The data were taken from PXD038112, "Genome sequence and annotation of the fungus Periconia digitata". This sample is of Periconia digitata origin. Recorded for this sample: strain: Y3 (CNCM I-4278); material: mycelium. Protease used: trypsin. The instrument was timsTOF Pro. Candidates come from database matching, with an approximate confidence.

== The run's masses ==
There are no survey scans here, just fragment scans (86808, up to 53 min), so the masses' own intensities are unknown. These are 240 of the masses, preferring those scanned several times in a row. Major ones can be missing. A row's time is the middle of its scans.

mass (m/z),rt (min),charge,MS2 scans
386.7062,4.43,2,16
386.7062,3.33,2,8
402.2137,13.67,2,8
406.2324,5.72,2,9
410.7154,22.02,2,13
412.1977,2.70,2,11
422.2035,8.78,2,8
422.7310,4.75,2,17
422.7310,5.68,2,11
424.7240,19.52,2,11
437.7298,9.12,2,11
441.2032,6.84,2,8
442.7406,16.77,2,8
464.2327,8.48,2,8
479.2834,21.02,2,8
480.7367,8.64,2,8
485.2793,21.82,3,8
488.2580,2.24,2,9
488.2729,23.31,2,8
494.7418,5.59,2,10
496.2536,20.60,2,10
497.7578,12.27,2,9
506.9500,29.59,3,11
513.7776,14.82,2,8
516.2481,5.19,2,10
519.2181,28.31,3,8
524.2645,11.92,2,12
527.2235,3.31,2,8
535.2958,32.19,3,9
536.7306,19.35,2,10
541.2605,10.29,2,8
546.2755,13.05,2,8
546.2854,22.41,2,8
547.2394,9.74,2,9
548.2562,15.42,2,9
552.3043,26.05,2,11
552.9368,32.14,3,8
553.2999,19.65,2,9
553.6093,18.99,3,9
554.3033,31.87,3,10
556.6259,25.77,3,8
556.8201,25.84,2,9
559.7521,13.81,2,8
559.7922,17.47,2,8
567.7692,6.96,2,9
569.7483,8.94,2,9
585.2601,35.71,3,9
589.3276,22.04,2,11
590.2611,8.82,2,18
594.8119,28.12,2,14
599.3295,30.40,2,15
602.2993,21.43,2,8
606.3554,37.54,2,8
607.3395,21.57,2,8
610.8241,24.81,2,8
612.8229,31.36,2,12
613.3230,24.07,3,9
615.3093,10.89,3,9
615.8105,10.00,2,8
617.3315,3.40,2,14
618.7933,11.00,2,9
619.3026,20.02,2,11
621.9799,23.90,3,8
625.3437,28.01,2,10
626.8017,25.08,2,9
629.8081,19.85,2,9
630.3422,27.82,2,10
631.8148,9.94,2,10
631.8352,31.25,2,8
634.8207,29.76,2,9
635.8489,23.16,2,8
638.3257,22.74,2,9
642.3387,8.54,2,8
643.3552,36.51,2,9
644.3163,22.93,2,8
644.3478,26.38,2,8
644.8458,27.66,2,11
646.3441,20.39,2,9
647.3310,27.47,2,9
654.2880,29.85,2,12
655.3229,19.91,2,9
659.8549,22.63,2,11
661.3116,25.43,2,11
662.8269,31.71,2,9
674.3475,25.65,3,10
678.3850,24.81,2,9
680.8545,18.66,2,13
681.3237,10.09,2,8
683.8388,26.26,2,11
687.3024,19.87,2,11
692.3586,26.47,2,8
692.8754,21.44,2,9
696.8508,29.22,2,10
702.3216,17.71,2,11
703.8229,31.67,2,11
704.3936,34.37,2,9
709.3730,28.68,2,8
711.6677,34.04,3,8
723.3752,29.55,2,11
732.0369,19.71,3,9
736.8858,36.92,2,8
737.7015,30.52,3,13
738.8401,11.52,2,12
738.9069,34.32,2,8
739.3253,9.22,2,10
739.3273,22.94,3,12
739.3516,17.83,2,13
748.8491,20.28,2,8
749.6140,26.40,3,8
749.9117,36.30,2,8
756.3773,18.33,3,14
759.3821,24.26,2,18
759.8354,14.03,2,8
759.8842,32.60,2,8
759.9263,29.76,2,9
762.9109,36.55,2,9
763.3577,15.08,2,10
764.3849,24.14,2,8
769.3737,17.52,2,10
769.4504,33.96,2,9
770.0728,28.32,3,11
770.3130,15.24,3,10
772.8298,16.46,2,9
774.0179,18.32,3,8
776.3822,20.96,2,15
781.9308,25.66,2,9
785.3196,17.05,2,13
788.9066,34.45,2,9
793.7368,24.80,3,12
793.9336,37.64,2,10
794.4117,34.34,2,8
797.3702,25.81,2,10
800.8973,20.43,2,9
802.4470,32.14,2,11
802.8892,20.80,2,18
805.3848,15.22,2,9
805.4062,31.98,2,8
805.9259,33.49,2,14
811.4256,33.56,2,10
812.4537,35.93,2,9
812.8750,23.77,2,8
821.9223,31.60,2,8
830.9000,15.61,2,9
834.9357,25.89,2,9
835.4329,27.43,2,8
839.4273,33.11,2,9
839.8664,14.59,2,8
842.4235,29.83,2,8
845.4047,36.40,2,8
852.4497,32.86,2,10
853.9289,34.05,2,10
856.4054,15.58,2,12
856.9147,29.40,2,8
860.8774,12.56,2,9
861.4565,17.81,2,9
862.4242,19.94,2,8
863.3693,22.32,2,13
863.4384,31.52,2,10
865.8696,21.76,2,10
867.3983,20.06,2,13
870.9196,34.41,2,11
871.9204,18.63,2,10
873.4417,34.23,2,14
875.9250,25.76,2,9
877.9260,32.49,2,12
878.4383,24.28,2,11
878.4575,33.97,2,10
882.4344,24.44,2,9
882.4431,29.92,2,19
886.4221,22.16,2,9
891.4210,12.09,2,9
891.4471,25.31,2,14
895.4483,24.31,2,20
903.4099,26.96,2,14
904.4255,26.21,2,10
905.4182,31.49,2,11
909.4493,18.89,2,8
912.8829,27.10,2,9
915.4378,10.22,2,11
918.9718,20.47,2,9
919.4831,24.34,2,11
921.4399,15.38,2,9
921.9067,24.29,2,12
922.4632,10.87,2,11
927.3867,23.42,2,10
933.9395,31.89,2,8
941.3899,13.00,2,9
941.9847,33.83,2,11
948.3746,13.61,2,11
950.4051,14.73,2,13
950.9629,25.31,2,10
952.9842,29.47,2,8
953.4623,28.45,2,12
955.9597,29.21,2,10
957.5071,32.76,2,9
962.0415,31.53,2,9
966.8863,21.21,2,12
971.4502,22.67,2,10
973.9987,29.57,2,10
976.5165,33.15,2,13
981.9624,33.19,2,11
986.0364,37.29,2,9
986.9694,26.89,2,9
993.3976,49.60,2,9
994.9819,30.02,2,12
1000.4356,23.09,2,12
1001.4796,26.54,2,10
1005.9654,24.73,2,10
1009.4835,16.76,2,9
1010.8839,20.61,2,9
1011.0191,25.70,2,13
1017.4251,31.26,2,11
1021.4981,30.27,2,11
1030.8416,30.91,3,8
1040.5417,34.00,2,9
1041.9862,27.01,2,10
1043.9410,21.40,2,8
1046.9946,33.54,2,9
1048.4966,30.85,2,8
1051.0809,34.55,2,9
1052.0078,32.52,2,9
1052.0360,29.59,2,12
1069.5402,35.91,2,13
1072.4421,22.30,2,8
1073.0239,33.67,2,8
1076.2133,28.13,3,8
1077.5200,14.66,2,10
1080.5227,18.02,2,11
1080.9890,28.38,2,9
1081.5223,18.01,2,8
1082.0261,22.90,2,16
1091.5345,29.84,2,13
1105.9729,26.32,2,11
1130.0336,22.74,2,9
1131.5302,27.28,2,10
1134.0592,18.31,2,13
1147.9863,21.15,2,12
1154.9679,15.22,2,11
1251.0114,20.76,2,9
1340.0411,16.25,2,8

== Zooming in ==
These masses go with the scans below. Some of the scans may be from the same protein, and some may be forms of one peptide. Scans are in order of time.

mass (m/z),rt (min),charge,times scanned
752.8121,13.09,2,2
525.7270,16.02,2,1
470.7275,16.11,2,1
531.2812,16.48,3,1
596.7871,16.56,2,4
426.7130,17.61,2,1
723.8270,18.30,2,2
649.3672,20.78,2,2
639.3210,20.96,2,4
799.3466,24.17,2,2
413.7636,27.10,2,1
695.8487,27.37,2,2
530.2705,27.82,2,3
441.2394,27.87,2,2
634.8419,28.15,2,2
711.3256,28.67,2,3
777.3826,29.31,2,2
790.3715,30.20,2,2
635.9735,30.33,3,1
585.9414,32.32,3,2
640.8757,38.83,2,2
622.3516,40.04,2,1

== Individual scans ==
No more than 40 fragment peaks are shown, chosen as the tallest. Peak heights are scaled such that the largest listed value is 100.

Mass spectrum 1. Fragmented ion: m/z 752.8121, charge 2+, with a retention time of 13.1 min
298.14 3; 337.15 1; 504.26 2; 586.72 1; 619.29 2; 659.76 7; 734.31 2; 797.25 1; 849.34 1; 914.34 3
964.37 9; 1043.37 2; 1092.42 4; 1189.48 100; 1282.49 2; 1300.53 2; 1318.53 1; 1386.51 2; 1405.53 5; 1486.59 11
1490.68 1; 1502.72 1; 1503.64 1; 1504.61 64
Matches:
1. VSEPQDDDDLDEK, 0.99
Peaks accounted for:
298.14 → b3-H2O
504.26 → y4
586.72 → y10-NH3++
619.29 → y5
659.76 → y11++
734.31 → y6
849.34 → y7
964.37 → y8
1092.42 → y9
1189.48 → y10
1300.53 → y11-H2O
1318.53 → y11
1405.53 → y12
1504.61 → parent

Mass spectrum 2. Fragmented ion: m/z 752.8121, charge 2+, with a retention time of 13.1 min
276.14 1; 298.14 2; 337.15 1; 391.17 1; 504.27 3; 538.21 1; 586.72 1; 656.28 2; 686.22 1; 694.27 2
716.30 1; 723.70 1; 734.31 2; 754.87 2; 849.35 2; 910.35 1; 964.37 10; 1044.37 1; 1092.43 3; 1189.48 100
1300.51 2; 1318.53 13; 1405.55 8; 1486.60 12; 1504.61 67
The same precursor as scan 1 and at about the same time. The peaks in common include that scan's y4, y6, y7, y8, y9, y10, y11 and y12.
Matches:
1. VSEPQDDDDLDEK, 0.99
Peaks accounted for:
298.14 → b3-H2O
391.17 → y3
504.27 → y4
538.21 → y9-NH3++
586.72 → y10-NH3++
656.28 → b6
686.22 → int PQDDDD
694.27 → y12-H2O++
716.30 → y6-H2O
734.31 → y6
849.35 → y7
964.37 → y8
1092.43 → y9
1189.48 → y10
1300.51 → y11-H2O
1318.53 → y11
1405.55 → y12
1504.61 → parent

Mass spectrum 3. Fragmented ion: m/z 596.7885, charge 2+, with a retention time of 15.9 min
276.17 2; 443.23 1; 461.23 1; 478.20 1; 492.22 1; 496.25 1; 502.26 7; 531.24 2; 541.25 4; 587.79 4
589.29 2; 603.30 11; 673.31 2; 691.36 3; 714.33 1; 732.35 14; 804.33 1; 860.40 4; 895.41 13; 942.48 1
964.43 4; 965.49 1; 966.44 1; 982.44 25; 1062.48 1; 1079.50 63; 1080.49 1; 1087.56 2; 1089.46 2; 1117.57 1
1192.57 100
Matches:
1. LPSYETPETR, 0.99
Peaks accounted for:
276.17 → y2
443.23 → b4-H2O
461.23 → b4
502.26 → y4
531.24 → y9-H2O++
587.79 → parent-H2O++
603.30 → y5
673.31 → b6-H2O
714.33 → y6-H2O
732.35 → y6
895.41 → y7
964.43 → y8-H2O
982.44 → y8
1062.48 → y9-NH3
1079.50 → y9
1192.57 → parent

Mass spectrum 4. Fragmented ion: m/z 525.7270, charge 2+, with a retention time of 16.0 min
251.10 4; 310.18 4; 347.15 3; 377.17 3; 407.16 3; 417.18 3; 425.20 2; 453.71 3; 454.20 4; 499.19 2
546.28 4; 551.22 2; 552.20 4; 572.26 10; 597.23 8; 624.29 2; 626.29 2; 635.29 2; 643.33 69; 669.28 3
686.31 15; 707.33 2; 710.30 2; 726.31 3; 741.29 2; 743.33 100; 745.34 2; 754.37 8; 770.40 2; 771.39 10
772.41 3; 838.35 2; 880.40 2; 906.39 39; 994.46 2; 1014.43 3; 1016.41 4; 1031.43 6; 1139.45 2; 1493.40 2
Matches:
1. GSYGNFDYK, 0.99
Peaks accounted for:
251.10 → int SY
310.18 → y2
425.20 → y3
453.71 → y7++
572.26 → y4
669.28 → y5-NH3
686.31 → y5
726.31 → y6-NH3
741.29 → b7
743.33 → y6
906.39 → y7

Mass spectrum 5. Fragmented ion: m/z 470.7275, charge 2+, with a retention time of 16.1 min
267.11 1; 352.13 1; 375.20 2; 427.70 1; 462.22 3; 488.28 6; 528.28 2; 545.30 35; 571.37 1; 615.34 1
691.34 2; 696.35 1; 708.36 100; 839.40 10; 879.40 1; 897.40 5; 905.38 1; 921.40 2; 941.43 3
Matches:
1. TMYGLAER, 0.99
Peaks accounted for:
352.13 → int MYG
375.20 → y3
488.28 → y4
528.28 → y5-NH3
545.30 → y5
691.34 → y6-NH3
708.36 → y6
839.40 → y7

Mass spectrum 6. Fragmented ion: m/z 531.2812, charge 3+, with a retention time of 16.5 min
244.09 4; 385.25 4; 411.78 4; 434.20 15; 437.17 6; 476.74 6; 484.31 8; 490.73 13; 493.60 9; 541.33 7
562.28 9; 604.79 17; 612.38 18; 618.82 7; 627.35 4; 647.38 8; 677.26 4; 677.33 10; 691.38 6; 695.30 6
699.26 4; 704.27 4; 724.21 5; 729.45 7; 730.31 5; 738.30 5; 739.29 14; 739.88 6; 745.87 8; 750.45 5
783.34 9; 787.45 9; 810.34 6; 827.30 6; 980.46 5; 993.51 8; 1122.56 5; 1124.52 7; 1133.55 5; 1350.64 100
Matches:
1. LKEAGLLKPDVEVK with an iron(III) ion in place of three protons (+52.911 Da); the site is not settled, 0.40
Peaks accounted for:
434.20 → y7++
490.73 → y8++
612.38 → b6
739.29 → y6
739.88 → y13++
980.46 → y8
1133.55 → y10-NH3
1350.64 → y12

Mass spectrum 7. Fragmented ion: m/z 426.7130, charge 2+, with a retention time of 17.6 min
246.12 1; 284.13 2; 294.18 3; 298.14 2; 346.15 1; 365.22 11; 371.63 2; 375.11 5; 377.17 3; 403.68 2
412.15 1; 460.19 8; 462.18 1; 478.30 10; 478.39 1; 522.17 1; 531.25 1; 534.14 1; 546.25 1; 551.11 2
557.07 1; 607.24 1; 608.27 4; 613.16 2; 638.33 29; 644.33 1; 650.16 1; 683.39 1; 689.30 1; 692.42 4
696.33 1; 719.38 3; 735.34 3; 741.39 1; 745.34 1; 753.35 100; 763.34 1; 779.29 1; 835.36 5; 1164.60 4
Matches:
1. VDC(cam)IAFK, 0.99
Peaks accounted for:
294.18 → y2
365.22 → y3
478.30 → y4
638.33 → y5
735.34 → y6-H2O
753.35 → y6

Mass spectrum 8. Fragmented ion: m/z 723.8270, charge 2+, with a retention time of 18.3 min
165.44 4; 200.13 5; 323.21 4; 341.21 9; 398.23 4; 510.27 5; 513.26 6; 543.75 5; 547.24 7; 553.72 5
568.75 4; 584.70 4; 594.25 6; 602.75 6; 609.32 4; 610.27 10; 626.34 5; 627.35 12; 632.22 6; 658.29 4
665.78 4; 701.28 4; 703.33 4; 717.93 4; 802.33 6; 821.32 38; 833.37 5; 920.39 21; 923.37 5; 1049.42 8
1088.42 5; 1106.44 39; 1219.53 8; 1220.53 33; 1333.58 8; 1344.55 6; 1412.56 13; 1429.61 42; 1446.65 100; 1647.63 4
Matches:
1. LNIGEVNC(cam)DEQR, 0.99
Peaks accounted for:
341.21 → b3
398.23 → b4
547.24 → y4
553.72 → y9++
609.32 → b6-NH3
610.27 → y10++
626.34 → b6
658.29 → y11-H2O++
821.32 → y6
920.39 → y7
1049.42 → y8
1106.44 → y9
1219.53 → y10
1333.58 → y11
1446.65 → parent

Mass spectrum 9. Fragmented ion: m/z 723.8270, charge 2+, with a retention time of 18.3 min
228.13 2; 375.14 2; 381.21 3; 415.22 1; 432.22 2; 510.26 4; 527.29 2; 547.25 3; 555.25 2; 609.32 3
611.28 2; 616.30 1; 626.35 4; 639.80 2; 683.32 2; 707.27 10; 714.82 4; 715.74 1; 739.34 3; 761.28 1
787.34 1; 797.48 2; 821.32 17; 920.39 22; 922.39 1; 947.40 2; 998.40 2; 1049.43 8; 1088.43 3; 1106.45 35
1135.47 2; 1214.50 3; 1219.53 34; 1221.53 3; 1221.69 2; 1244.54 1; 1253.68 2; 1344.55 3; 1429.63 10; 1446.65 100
Same precursor as scan 8 and at about the same time. The peaks in common include scan 8's b6, y4, y6, y7, y8, y9 and y10.
Matches:
1. LNIGEVNC(cam)DEQR, 0.99
Peaks accounted for:
228.13 → b2
381.21 → b4-NH3
432.22 → y3
510.26 → b5-NH3
527.29 → b5
547.25 → y4
609.32 → b6-NH3
626.35 → b6
707.27 → y5
714.82 → parent-H2O++
821.32 → y6
920.39 → y7
998.40 → b9-NH3
1049.43 → y8
1088.43 → y9-H2O
1106.45 → y9
1219.53 → y10
1446.65 → parent

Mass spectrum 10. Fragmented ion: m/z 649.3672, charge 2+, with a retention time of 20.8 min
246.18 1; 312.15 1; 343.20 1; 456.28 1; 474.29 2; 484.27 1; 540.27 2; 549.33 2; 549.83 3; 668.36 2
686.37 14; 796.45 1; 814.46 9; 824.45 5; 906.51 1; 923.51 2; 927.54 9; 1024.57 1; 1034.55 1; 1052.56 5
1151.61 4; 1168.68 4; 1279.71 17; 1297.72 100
Matches:
1. EAGLLKPDVEVK, 0.99
Peaks accounted for:
456.28 → y4-H2O
474.29 → y4
484.27 → b5
540.27 → int PDVEV
549.33 → y10++
668.36 → y6-H2O
686.37 → y6
796.45 → y7-H2O
814.46 → y7
824.45 → b8
923.51 → b9
927.54 → y8
1034.55 → b10-H2O
1052.56 → b10
1168.68 → y11
1297.72 → parent

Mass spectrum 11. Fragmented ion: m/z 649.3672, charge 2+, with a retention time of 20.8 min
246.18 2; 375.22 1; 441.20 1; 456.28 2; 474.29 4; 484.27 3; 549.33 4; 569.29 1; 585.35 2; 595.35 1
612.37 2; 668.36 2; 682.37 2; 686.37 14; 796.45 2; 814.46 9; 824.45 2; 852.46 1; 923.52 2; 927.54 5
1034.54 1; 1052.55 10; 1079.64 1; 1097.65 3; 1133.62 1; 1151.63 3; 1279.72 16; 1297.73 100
Same precursor as scan 10 and at about the same time. Shared peaks include scan 10's b8, b9, b10, y4, y6, y7, y8 and y10++.
Matches:
1. EAGLLKPDVEVK, 0.99
Peaks accounted for:
246.18 → y2
375.22 → y3
441.20 → int PDVE
456.28 → y4-H2O
474.29 → y4
484.27 → b5
549.33 → y10++
595.35 → b6-NH3
612.37 → b6
668.36 → y6-H2O
686.37 → y6
796.45 → y7-H2O
814.46 → y7
824.45 → b8
923.52 → b9
927.54 → y8
1034.54 → b10-H2O
1052.55 → b10
1079.64 → y10-H2O
1097.65 → y10
1133.62 → b11-H2O
1151.63 → b11
1297.73 → parent

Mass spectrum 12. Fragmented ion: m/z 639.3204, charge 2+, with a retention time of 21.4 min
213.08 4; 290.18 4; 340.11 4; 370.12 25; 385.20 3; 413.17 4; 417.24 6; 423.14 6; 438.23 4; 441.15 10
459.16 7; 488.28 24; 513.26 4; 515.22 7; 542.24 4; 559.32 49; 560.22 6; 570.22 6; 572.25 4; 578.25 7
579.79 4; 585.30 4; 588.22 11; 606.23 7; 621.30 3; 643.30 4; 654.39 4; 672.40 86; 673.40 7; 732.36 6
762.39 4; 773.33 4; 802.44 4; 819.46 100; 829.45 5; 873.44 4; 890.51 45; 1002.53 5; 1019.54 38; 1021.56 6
Matches:
1. EEEAFLAAQAAK, 0.99
Peaks accounted for:
370.12 → b3-H2O
417.24 → y4
441.15 → b4-H2O
459.16 → b4
488.28 → y5
559.32 → y6
588.22 → b5-H2O
606.23 → b5
672.40 → y7
802.44 → y8-NH3
819.46 → y8
890.51 → y9
1002.53 → y10-NH3
1019.54 → y10

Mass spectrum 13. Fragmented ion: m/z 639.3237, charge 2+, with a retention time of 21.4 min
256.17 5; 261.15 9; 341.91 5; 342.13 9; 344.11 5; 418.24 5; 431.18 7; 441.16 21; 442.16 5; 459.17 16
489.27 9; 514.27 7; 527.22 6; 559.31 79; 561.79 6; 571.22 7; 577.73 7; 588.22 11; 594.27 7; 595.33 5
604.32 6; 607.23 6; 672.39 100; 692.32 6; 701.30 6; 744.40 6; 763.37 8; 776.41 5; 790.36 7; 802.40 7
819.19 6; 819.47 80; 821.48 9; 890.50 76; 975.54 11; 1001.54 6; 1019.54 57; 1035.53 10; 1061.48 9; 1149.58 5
Same precursor as scan 12 and at about the same time. Recurring here: scan 12's b4, y6, y7, y8, y9 and y10.
Matches:
1. EEEAFLAAQAAK, 0.99
Peaks accounted for:
256.17 → int LAA
441.16 → b4-H2O
459.17 → b4
559.31 → y6
588.22 → b5-H2O
672.39 → y7
701.30 → b6-H2O
790.36 → b7
819.47 → y8
890.50 → y9
1001.54 → y10-H2O
1019.54 → y10

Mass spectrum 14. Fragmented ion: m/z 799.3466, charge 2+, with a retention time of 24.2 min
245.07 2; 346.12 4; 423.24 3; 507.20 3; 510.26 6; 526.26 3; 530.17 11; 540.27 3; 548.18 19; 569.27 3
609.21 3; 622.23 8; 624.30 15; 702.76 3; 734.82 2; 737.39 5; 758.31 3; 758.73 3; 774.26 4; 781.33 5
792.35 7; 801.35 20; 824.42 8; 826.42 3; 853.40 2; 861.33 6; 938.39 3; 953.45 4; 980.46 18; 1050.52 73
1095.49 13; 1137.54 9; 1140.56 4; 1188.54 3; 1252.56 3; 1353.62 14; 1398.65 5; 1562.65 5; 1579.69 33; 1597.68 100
Matches:
1. EDTDSPESLNSFTR, 0.99
Peaks accounted for:
346.12 → b3
423.24 → y3
510.26 → y4
530.17 → b5-H2O
548.18 → b5
569.27 → y10++
624.30 → y5
734.82 → y13++
737.39 → y6
774.26 → b7
824.42 → y7
953.45 → y8
1050.52 → y9
1137.54 → y10
1252.56 → y11
1353.62 → y12
1597.68 → parent

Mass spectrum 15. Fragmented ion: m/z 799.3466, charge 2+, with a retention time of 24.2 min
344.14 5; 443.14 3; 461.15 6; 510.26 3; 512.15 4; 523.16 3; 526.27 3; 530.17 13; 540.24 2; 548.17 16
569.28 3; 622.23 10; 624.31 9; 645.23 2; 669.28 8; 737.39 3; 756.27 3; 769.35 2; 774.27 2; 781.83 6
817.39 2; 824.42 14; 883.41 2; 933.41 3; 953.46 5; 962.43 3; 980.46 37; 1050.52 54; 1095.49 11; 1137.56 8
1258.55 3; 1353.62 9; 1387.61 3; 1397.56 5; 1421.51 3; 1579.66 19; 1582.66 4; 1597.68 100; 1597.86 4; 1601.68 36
Same precursor as scan 14 and at about the same time. Shared peaks include scan 14's y5, y6, y7, y8, y9, y10, y10++ and y12.
Matches:
1. EDTDSPESLNSFTR, 0.99
Peaks accounted for:
443.14 → b4-H2O
461.15 → b4
510.26 → y4
530.17 → b5-H2O
548.17 → b5
569.28 → y10++
624.31 → y5
645.23 → b6
737.39 → y6
756.27 → b7-H2O
774.27 → b7
824.42 → y7
953.46 → y8
1050.52 → y9
1137.56 → y10
1353.62 → y12
1597.68 → parent

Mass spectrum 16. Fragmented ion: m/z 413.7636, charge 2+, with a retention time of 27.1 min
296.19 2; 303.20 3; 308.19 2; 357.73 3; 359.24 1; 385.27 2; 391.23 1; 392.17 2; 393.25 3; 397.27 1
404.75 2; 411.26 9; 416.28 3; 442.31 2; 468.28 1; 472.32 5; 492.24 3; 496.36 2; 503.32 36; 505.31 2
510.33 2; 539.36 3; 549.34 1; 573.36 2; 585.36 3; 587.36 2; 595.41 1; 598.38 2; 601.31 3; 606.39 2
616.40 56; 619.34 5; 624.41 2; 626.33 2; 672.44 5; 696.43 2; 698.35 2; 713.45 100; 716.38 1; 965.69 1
Matches:
1. LPLSLVGK, 0.90
Peaks accounted for:
303.20 → y3
393.25 → b4-H2O
411.26 → b4
416.28 → y4
503.32 → y5
510.33 → int PLSLV
598.38 → y6-H2O
616.40 → y6
696.43 → y7-NH3
713.45 → y7

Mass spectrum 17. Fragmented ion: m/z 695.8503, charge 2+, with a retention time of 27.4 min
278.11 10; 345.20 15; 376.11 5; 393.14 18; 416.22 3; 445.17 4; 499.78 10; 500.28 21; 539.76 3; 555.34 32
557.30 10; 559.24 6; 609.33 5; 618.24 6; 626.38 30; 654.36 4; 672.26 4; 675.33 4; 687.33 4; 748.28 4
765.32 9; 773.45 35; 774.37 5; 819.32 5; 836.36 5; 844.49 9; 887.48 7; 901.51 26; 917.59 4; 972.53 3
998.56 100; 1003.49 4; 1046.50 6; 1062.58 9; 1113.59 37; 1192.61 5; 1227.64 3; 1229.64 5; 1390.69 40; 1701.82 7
Matches:
1. YNDPGAFAPLPTK, 0.99
Peaks accounted for:
278.11 → b2
345.20 → y3
376.11 → b3-NH3
393.14 → b3
499.78 → y10++
555.34 → y5
557.30 → y11++
618.24 → b6
626.38 → y6
687.33 → parent-NH3++
748.28 → b7-NH3
765.32 → b7
773.45 → y7
819.32 → b8-NH3
836.36 → b8
844.49 → y8
901.51 → y9
998.56 → y10
1046.50 → b10
1113.59 → y11
1227.64 → y12
1390.69 → parent

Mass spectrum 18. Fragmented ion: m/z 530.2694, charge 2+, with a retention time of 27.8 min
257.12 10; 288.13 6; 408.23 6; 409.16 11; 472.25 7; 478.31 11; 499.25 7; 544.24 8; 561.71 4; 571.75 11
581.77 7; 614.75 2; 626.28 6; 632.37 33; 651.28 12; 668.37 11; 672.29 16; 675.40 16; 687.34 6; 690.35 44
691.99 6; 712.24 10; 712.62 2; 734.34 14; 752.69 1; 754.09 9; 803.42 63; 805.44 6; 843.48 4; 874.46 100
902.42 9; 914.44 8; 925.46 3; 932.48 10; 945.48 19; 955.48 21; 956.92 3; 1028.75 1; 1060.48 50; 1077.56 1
Matches:
1. NAALEWIDK, 0.95
Peaks accounted for:
257.12 → b3
499.25 → b5
544.24 → int EWID
690.35 → y5
803.42 → y6
874.46 → y7
945.48 → y8

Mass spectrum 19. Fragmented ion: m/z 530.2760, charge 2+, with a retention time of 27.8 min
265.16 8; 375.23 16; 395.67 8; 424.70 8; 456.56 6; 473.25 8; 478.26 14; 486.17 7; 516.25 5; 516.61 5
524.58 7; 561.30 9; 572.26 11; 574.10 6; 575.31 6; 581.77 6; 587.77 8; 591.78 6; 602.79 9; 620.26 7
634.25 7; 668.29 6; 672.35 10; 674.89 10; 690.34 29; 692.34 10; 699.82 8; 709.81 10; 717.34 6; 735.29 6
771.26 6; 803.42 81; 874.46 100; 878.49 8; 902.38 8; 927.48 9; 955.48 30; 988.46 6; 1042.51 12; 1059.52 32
Same precursor as scan 18 and at about the same time. Shared peaks include that scan's y5, y6 and y7.
Matches:
1. NAALEWIDK, 0.99
Peaks accounted for:
473.25 → y8++
561.30 → y4
668.29 → b6-NH3
690.34 → y5
803.42 → y6
874.46 → y7
927.48 → y8-H2O

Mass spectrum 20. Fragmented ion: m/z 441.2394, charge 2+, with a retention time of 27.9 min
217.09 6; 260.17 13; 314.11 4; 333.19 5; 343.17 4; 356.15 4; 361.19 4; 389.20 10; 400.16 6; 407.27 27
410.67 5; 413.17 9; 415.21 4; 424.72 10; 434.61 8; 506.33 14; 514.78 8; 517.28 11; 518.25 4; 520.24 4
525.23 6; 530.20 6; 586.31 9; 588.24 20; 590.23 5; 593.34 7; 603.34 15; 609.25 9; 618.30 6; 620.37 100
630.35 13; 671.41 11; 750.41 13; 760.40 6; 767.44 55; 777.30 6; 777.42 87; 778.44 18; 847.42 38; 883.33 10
Matches:
1. NFNVFIK, 0.80
Peaks accounted for:
361.19 → int FNV
407.27 → y3
506.33 → y4
603.34 → y5-NH3
620.37 → y5
750.41 → y6-NH3
767.44 → y6

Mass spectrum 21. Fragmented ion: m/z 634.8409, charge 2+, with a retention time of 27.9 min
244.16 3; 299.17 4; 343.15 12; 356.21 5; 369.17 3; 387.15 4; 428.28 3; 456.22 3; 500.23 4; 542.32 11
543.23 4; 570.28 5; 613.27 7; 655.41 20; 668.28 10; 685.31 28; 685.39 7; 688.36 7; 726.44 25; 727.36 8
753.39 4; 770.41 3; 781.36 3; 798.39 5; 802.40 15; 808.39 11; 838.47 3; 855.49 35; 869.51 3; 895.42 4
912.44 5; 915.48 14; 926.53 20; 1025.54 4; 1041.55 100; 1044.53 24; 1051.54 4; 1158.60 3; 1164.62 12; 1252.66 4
Matches:
1. NIDAEAINAIPK, 0.99
Peaks accounted for:
244.16 → y2
299.17 → int AIN
343.15 → b3
387.15 → int DAEA
428.28 → y4
542.32 → y5
543.23 → b5
655.41 → y6
726.44 → y7
727.36 → b7
838.47 → y8-NH3
855.49 → y8
895.42 → b9-NH3
912.44 → b9
926.53 → y9
1025.54 → b10
1041.55 → y10

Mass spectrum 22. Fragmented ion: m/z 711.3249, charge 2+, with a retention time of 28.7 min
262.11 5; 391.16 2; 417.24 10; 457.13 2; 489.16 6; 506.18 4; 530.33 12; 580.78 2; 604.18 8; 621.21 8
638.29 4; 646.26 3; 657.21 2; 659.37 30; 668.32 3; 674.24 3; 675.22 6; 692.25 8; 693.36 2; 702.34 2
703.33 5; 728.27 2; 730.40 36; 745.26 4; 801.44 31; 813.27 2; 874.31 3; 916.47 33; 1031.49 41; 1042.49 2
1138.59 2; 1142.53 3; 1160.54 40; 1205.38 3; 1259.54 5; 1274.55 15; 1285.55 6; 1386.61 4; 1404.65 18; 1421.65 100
Matches:
1. FNEDDAAEIIER, 0.99
Peaks accounted for:
262.11 → b2
391.16 → b3
417.24 → y3
489.16 → b4-NH3
506.18 → b4
530.33 → y4
580.78 → y10++
604.18 → b5-NH3
621.21 → b5
659.37 → y5
674.24 → b6-H2O
675.22 → b6-NH3
692.25 → b6
702.34 → parent-H2O++
730.40 → y6
801.44 → y7
874.31 → b8-H2O
916.47 → y8
1031.49 → y9
1142.53 → y10-H2O
1160.54 → y10
1421.65 → parent

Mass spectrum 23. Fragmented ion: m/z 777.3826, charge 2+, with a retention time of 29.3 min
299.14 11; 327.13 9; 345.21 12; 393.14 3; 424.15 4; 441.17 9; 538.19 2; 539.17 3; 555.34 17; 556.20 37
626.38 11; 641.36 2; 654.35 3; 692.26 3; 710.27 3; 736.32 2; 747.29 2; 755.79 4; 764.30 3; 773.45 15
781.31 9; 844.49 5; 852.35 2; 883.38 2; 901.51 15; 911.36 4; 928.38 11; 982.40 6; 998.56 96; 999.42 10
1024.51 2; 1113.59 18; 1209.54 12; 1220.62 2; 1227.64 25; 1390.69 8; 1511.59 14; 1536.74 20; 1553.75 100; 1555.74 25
Compared with scan 17, this peptide measures about 163.06 Da heavier. Recurring here: scan 17's y5, y6, y7, y8, y9, y10, y11 and y12. Moved by the same mass: scan 17's b2 to 441.17 (b3 here), b3 to 556.20 (b4 here), b6 to 781.31 (b7 here), b7 to 928.38 (b8 here), b8 to 999.42 (b9 here).
Matches:
1. YYNDPGAFAPLPTK, 0.99
Peaks accounted for:
299.14 → a2
327.13 → b2
345.21 → y3
393.14 → int YND
424.15 → b3-NH3
441.17 → b3
538.19 → b4-H2O
539.17 → b4-NH3
555.34 → y5
556.20 → b4
626.38 → y6
692.26 → b6-H2O
710.27 → b6
773.45 → y7
781.31 → b7
844.49 → y8
901.51 → y9
911.36 → b8-NH3
928.38 → b8
982.40 → b9-NH3
998.56 → y10
999.42 → b9
1113.59 → y11
1209.54 → b11
1227.64 → y12
1390.69 → y13
1553.75 → parent

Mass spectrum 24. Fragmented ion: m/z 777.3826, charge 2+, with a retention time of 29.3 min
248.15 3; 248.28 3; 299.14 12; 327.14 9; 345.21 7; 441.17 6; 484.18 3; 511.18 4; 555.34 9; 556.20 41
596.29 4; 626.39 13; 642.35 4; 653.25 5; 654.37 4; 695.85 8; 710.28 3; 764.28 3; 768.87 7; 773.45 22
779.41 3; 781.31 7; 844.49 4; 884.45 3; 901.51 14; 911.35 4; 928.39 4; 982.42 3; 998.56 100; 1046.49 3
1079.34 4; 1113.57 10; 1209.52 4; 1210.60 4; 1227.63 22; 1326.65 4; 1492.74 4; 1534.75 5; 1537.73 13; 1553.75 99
Same precursor as scan 23 and at about the same time. The peaks in common include that scan's y5, y6, y7, y8, y9, y10, y11 and y12.
Matches:
1. YYNDPGAFAPLPTK, 0.99
Peaks accounted for:
299.14 → a2
327.14 → b2
345.21 → y3
441.17 → b3
555.34 → y5
556.20 → b4
626.39 → y6
653.25 → b5
695.85 → y13++
710.28 → b6
764.28 → b7-NH3
768.87 → parent-NH3++
773.45 → y7
781.31 → b7
844.49 → y8
901.51 → y9
911.35 → b8-NH3
928.39 → b8
998.56 → y10
1113.57 → y11
1210.60 → y12-NH3
1227.63 → y12
1553.75 → parent

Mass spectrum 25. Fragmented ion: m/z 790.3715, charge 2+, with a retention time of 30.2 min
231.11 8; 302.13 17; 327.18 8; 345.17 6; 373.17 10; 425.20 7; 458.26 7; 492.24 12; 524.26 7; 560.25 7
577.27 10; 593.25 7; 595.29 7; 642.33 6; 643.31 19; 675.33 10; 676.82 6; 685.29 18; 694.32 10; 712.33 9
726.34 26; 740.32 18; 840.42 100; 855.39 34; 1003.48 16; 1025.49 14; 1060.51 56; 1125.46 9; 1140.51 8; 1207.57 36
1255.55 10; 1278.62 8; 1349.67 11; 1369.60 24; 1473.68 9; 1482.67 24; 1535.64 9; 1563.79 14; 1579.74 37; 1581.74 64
Matches:
1. TEAAFGYPTFGYQK, 0.99
Peaks accounted for:
302.13 → b3
373.17 → b4
577.27 → b6
595.29 → y10-H2O++
642.33 → y5
675.33 → y12++
694.32 → int PTFGYQ
712.33 → a7
726.34 → y6-NH3
740.32 → b7
840.42 → y7
1003.48 → y8
1060.51 → y9
1207.57 → y10
1278.62 → y11
1349.67 → y12
1579.74 → parent

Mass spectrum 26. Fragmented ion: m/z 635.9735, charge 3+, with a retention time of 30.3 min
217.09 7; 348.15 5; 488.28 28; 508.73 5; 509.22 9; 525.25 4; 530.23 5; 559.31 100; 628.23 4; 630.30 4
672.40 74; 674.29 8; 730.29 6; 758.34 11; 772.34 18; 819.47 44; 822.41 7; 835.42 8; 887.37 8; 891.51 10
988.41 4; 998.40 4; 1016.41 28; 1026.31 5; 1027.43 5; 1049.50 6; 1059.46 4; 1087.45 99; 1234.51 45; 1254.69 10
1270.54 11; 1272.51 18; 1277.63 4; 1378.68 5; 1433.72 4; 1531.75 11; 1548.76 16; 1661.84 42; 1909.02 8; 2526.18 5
Against scan 13, this peptide measures about 628.27 Da heavier. Shared peaks include that scan's y6, y7 and y8. Shifted by that mass: scan 13's b4 to 1087.45 (b9 here).
Matches:
1. DEIDREEEAFLAAQAAK, 0.99
Peaks accounted for:
348.15 → int EAF
488.28 → y5
559.31 → y6
630.30 → parent-NH3+++
672.40 → y7
674.29 → b11++
758.34 → b6
819.47 → y8
822.41 → y15-H2O++
887.37 → b7
988.41 → a8
998.40 → b8-H2O
1016.41 → b8
1087.45 → b9
1234.51 → b10
1277.63 → y12
1433.72 → y13
1531.75 → y14-NH3
1548.76 → y14
1661.84 → y15

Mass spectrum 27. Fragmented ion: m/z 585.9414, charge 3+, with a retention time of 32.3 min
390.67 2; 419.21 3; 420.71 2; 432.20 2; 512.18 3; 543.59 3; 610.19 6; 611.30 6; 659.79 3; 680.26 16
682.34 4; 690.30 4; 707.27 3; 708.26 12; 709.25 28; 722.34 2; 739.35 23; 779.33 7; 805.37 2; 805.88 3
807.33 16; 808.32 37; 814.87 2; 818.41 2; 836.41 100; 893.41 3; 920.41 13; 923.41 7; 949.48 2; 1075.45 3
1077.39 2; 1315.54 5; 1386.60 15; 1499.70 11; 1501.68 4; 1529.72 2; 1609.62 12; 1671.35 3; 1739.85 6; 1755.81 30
Matches: not identified

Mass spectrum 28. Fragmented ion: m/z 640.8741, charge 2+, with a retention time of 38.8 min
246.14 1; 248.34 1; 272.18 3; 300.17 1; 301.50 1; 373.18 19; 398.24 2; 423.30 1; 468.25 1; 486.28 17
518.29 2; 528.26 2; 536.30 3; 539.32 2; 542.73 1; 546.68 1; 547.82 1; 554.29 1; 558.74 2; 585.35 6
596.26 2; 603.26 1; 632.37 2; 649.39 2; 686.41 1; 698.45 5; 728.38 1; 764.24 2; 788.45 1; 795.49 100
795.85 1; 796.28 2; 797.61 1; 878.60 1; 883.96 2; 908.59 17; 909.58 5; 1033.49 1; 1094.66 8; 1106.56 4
Matches:
1. SVWLPIVPELK, 0.99
Peaks accounted for:
300.17 → int WL
373.18 → b3
468.25 → b4-H2O
486.28 → y4
539.32 → y9-NH3++
585.35 → y5
632.37 → parent-NH3++
698.45 → y6
795.49 → b7
908.59 → y8
1094.66 → y9

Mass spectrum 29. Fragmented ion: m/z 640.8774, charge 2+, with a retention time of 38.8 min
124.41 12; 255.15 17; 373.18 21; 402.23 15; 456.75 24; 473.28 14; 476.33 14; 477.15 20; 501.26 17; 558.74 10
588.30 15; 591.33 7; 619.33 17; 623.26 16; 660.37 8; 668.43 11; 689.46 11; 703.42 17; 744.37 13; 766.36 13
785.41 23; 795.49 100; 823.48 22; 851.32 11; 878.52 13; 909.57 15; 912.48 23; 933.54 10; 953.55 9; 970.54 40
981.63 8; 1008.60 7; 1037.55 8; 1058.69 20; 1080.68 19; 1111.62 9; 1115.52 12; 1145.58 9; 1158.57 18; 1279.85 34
Matches:
1. SVWLPIVPELK, 0.60
Peaks accounted for:
795.49 → b7

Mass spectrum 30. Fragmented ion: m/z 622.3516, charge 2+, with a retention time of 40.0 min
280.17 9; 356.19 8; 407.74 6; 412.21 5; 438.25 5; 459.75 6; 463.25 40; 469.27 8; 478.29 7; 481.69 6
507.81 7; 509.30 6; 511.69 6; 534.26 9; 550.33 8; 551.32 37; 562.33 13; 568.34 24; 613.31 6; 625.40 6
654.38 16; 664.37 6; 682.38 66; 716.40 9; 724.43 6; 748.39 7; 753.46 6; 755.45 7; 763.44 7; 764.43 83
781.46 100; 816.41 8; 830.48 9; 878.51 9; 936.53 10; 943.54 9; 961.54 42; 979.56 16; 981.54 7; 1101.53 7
Matches:
1. QNLVLNVPTVF, 0.99
Peaks accounted for:
356.19 → b3
463.25 → y4
550.33 → b5-H2O
551.32 → b5-NH3
562.33 → y5
568.34 → b5
664.37 → b6-H2O
682.38 → b6
753.46 → a7
763.44 → b7-H2O
764.43 → b7-NH3
781.46 → b7
878.51 → b8
961.54 → b9-H2O
979.56 → b9

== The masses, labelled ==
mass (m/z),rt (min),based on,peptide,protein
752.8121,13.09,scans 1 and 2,VSEPQDDDDLDEK,Thioredoxin domain-containing protein (A0A9W4UJH7)
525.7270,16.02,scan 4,GSYGNFDYK,Amino acid permease/ SLC12A domain-containing protein (A0A9W4UVG5)
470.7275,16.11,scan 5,TMYGLAER,Amino acid permease/ SLC12A domain-containing protein (A0A9W4UVG5)
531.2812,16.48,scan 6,LKEAGLLKPDVEVK with an iron(III) ion in place of three protons (+52.911 Da) (unlocalised) (only a guess),"Uncharacterized protein (A0A9W4UY24), if the peptide is right"
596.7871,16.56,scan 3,LPSYETPETR,Uncharacterized protein (A0A9W4UY24)
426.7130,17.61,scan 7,VDC(cam)IAFK,Thioredoxin domain-containing protein (A0A9W4UJH7)
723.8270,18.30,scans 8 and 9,LNIGEVNC(cam)DEQR,Thioredoxin domain-containing protein (A0A9W4UJH7)
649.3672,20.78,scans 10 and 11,EAGLLKPDVEVK,Uncharacterized protein (A0A9W4UY24)
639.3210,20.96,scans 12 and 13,EEEAFLAAQAAK,Amino acid permease/ SLC12A domain-containing protein (A0A9W4UVG5)
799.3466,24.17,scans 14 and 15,EDTDSPESLNSFTR,Thioredoxin domain-containing protein (A0A9W4UJH7)
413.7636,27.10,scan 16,LPLSLVGK,Thioredoxin domain-containing protein (A0A9W4UJH7)
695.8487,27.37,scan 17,YNDPGAFAPLPTK,Amino acid permease/ SLC12A domain-containing protein (A0A9W4UVG5)
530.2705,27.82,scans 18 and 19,NAALEWIDK,Thioredoxin domain-containing protein (A0A9W4UJH7)
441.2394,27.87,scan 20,NFNVFIK (uncertain),"Amino acid permease/ SLC12A domain-containing protein (A0A9W4UVG5), if the peptide is right"
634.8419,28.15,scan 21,NIDAEAINAIPK,Uncharacterized protein (A0A9W4UY24)
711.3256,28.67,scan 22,FNEDDAAEIIER,Uncharacterized protein (A0A9W4UY24)
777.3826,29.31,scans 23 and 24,YYNDPGAFAPLPTK,Amino acid permease/ SLC12A domain-containing protein (A0A9W4UVG5)
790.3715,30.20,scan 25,TEAAFGYPTFGYQK,Uncharacterized protein (A0A9W4UY24)
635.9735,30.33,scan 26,DEIDREEEAFLAAQAAK,Amino acid permease/ SLC12A domain-containing protein (A0A9W4UVG5)
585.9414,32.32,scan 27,unknown,-
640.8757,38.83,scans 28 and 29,SVWLPIVPELK,Thioredoxin domain-containing protein (A0A9W4UJH7)
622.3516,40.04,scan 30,QNLVLNVPTVF,Uncharacterized protein (A0A9W4UY24)

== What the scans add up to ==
- Scans 1, 2, 7, 8, 9, 14, 15, 16, 18, 19 and 28: 7 peptides of Thioredoxin domain-containing protein (PDIGIT_LOCUS10218, A0A9W4UJH7). These scans cover residues 22-34, 101-114, 123-129, 293-304, 390-397, 451-461 and 496-504 of its 690 residues. Scan 29 may belong here too.
- Scans 3, 10, 11, 21, 22, 25 and 30: 6 peptides of Uncharacterized protein (PDIGIT_LOCUS15747, A0A9W4UY24). These scans cover residues 62-75, 77-88, 128-137, 162-184 and 207-218 of its 247 residues. Scan 6 may belong here too.
- Scans 4, 5, 12, 13, 17, 23, 24 and 26: 6 peptides of Amino acid permease/ SLC12A domain-containing protein (PDIGIT_LOCUS14289, A0A9W4UVG5). These scans cover residues 232-245, 373-380, 494-502 and 542-558 of its 576 residues. Scan 20 may belong here too.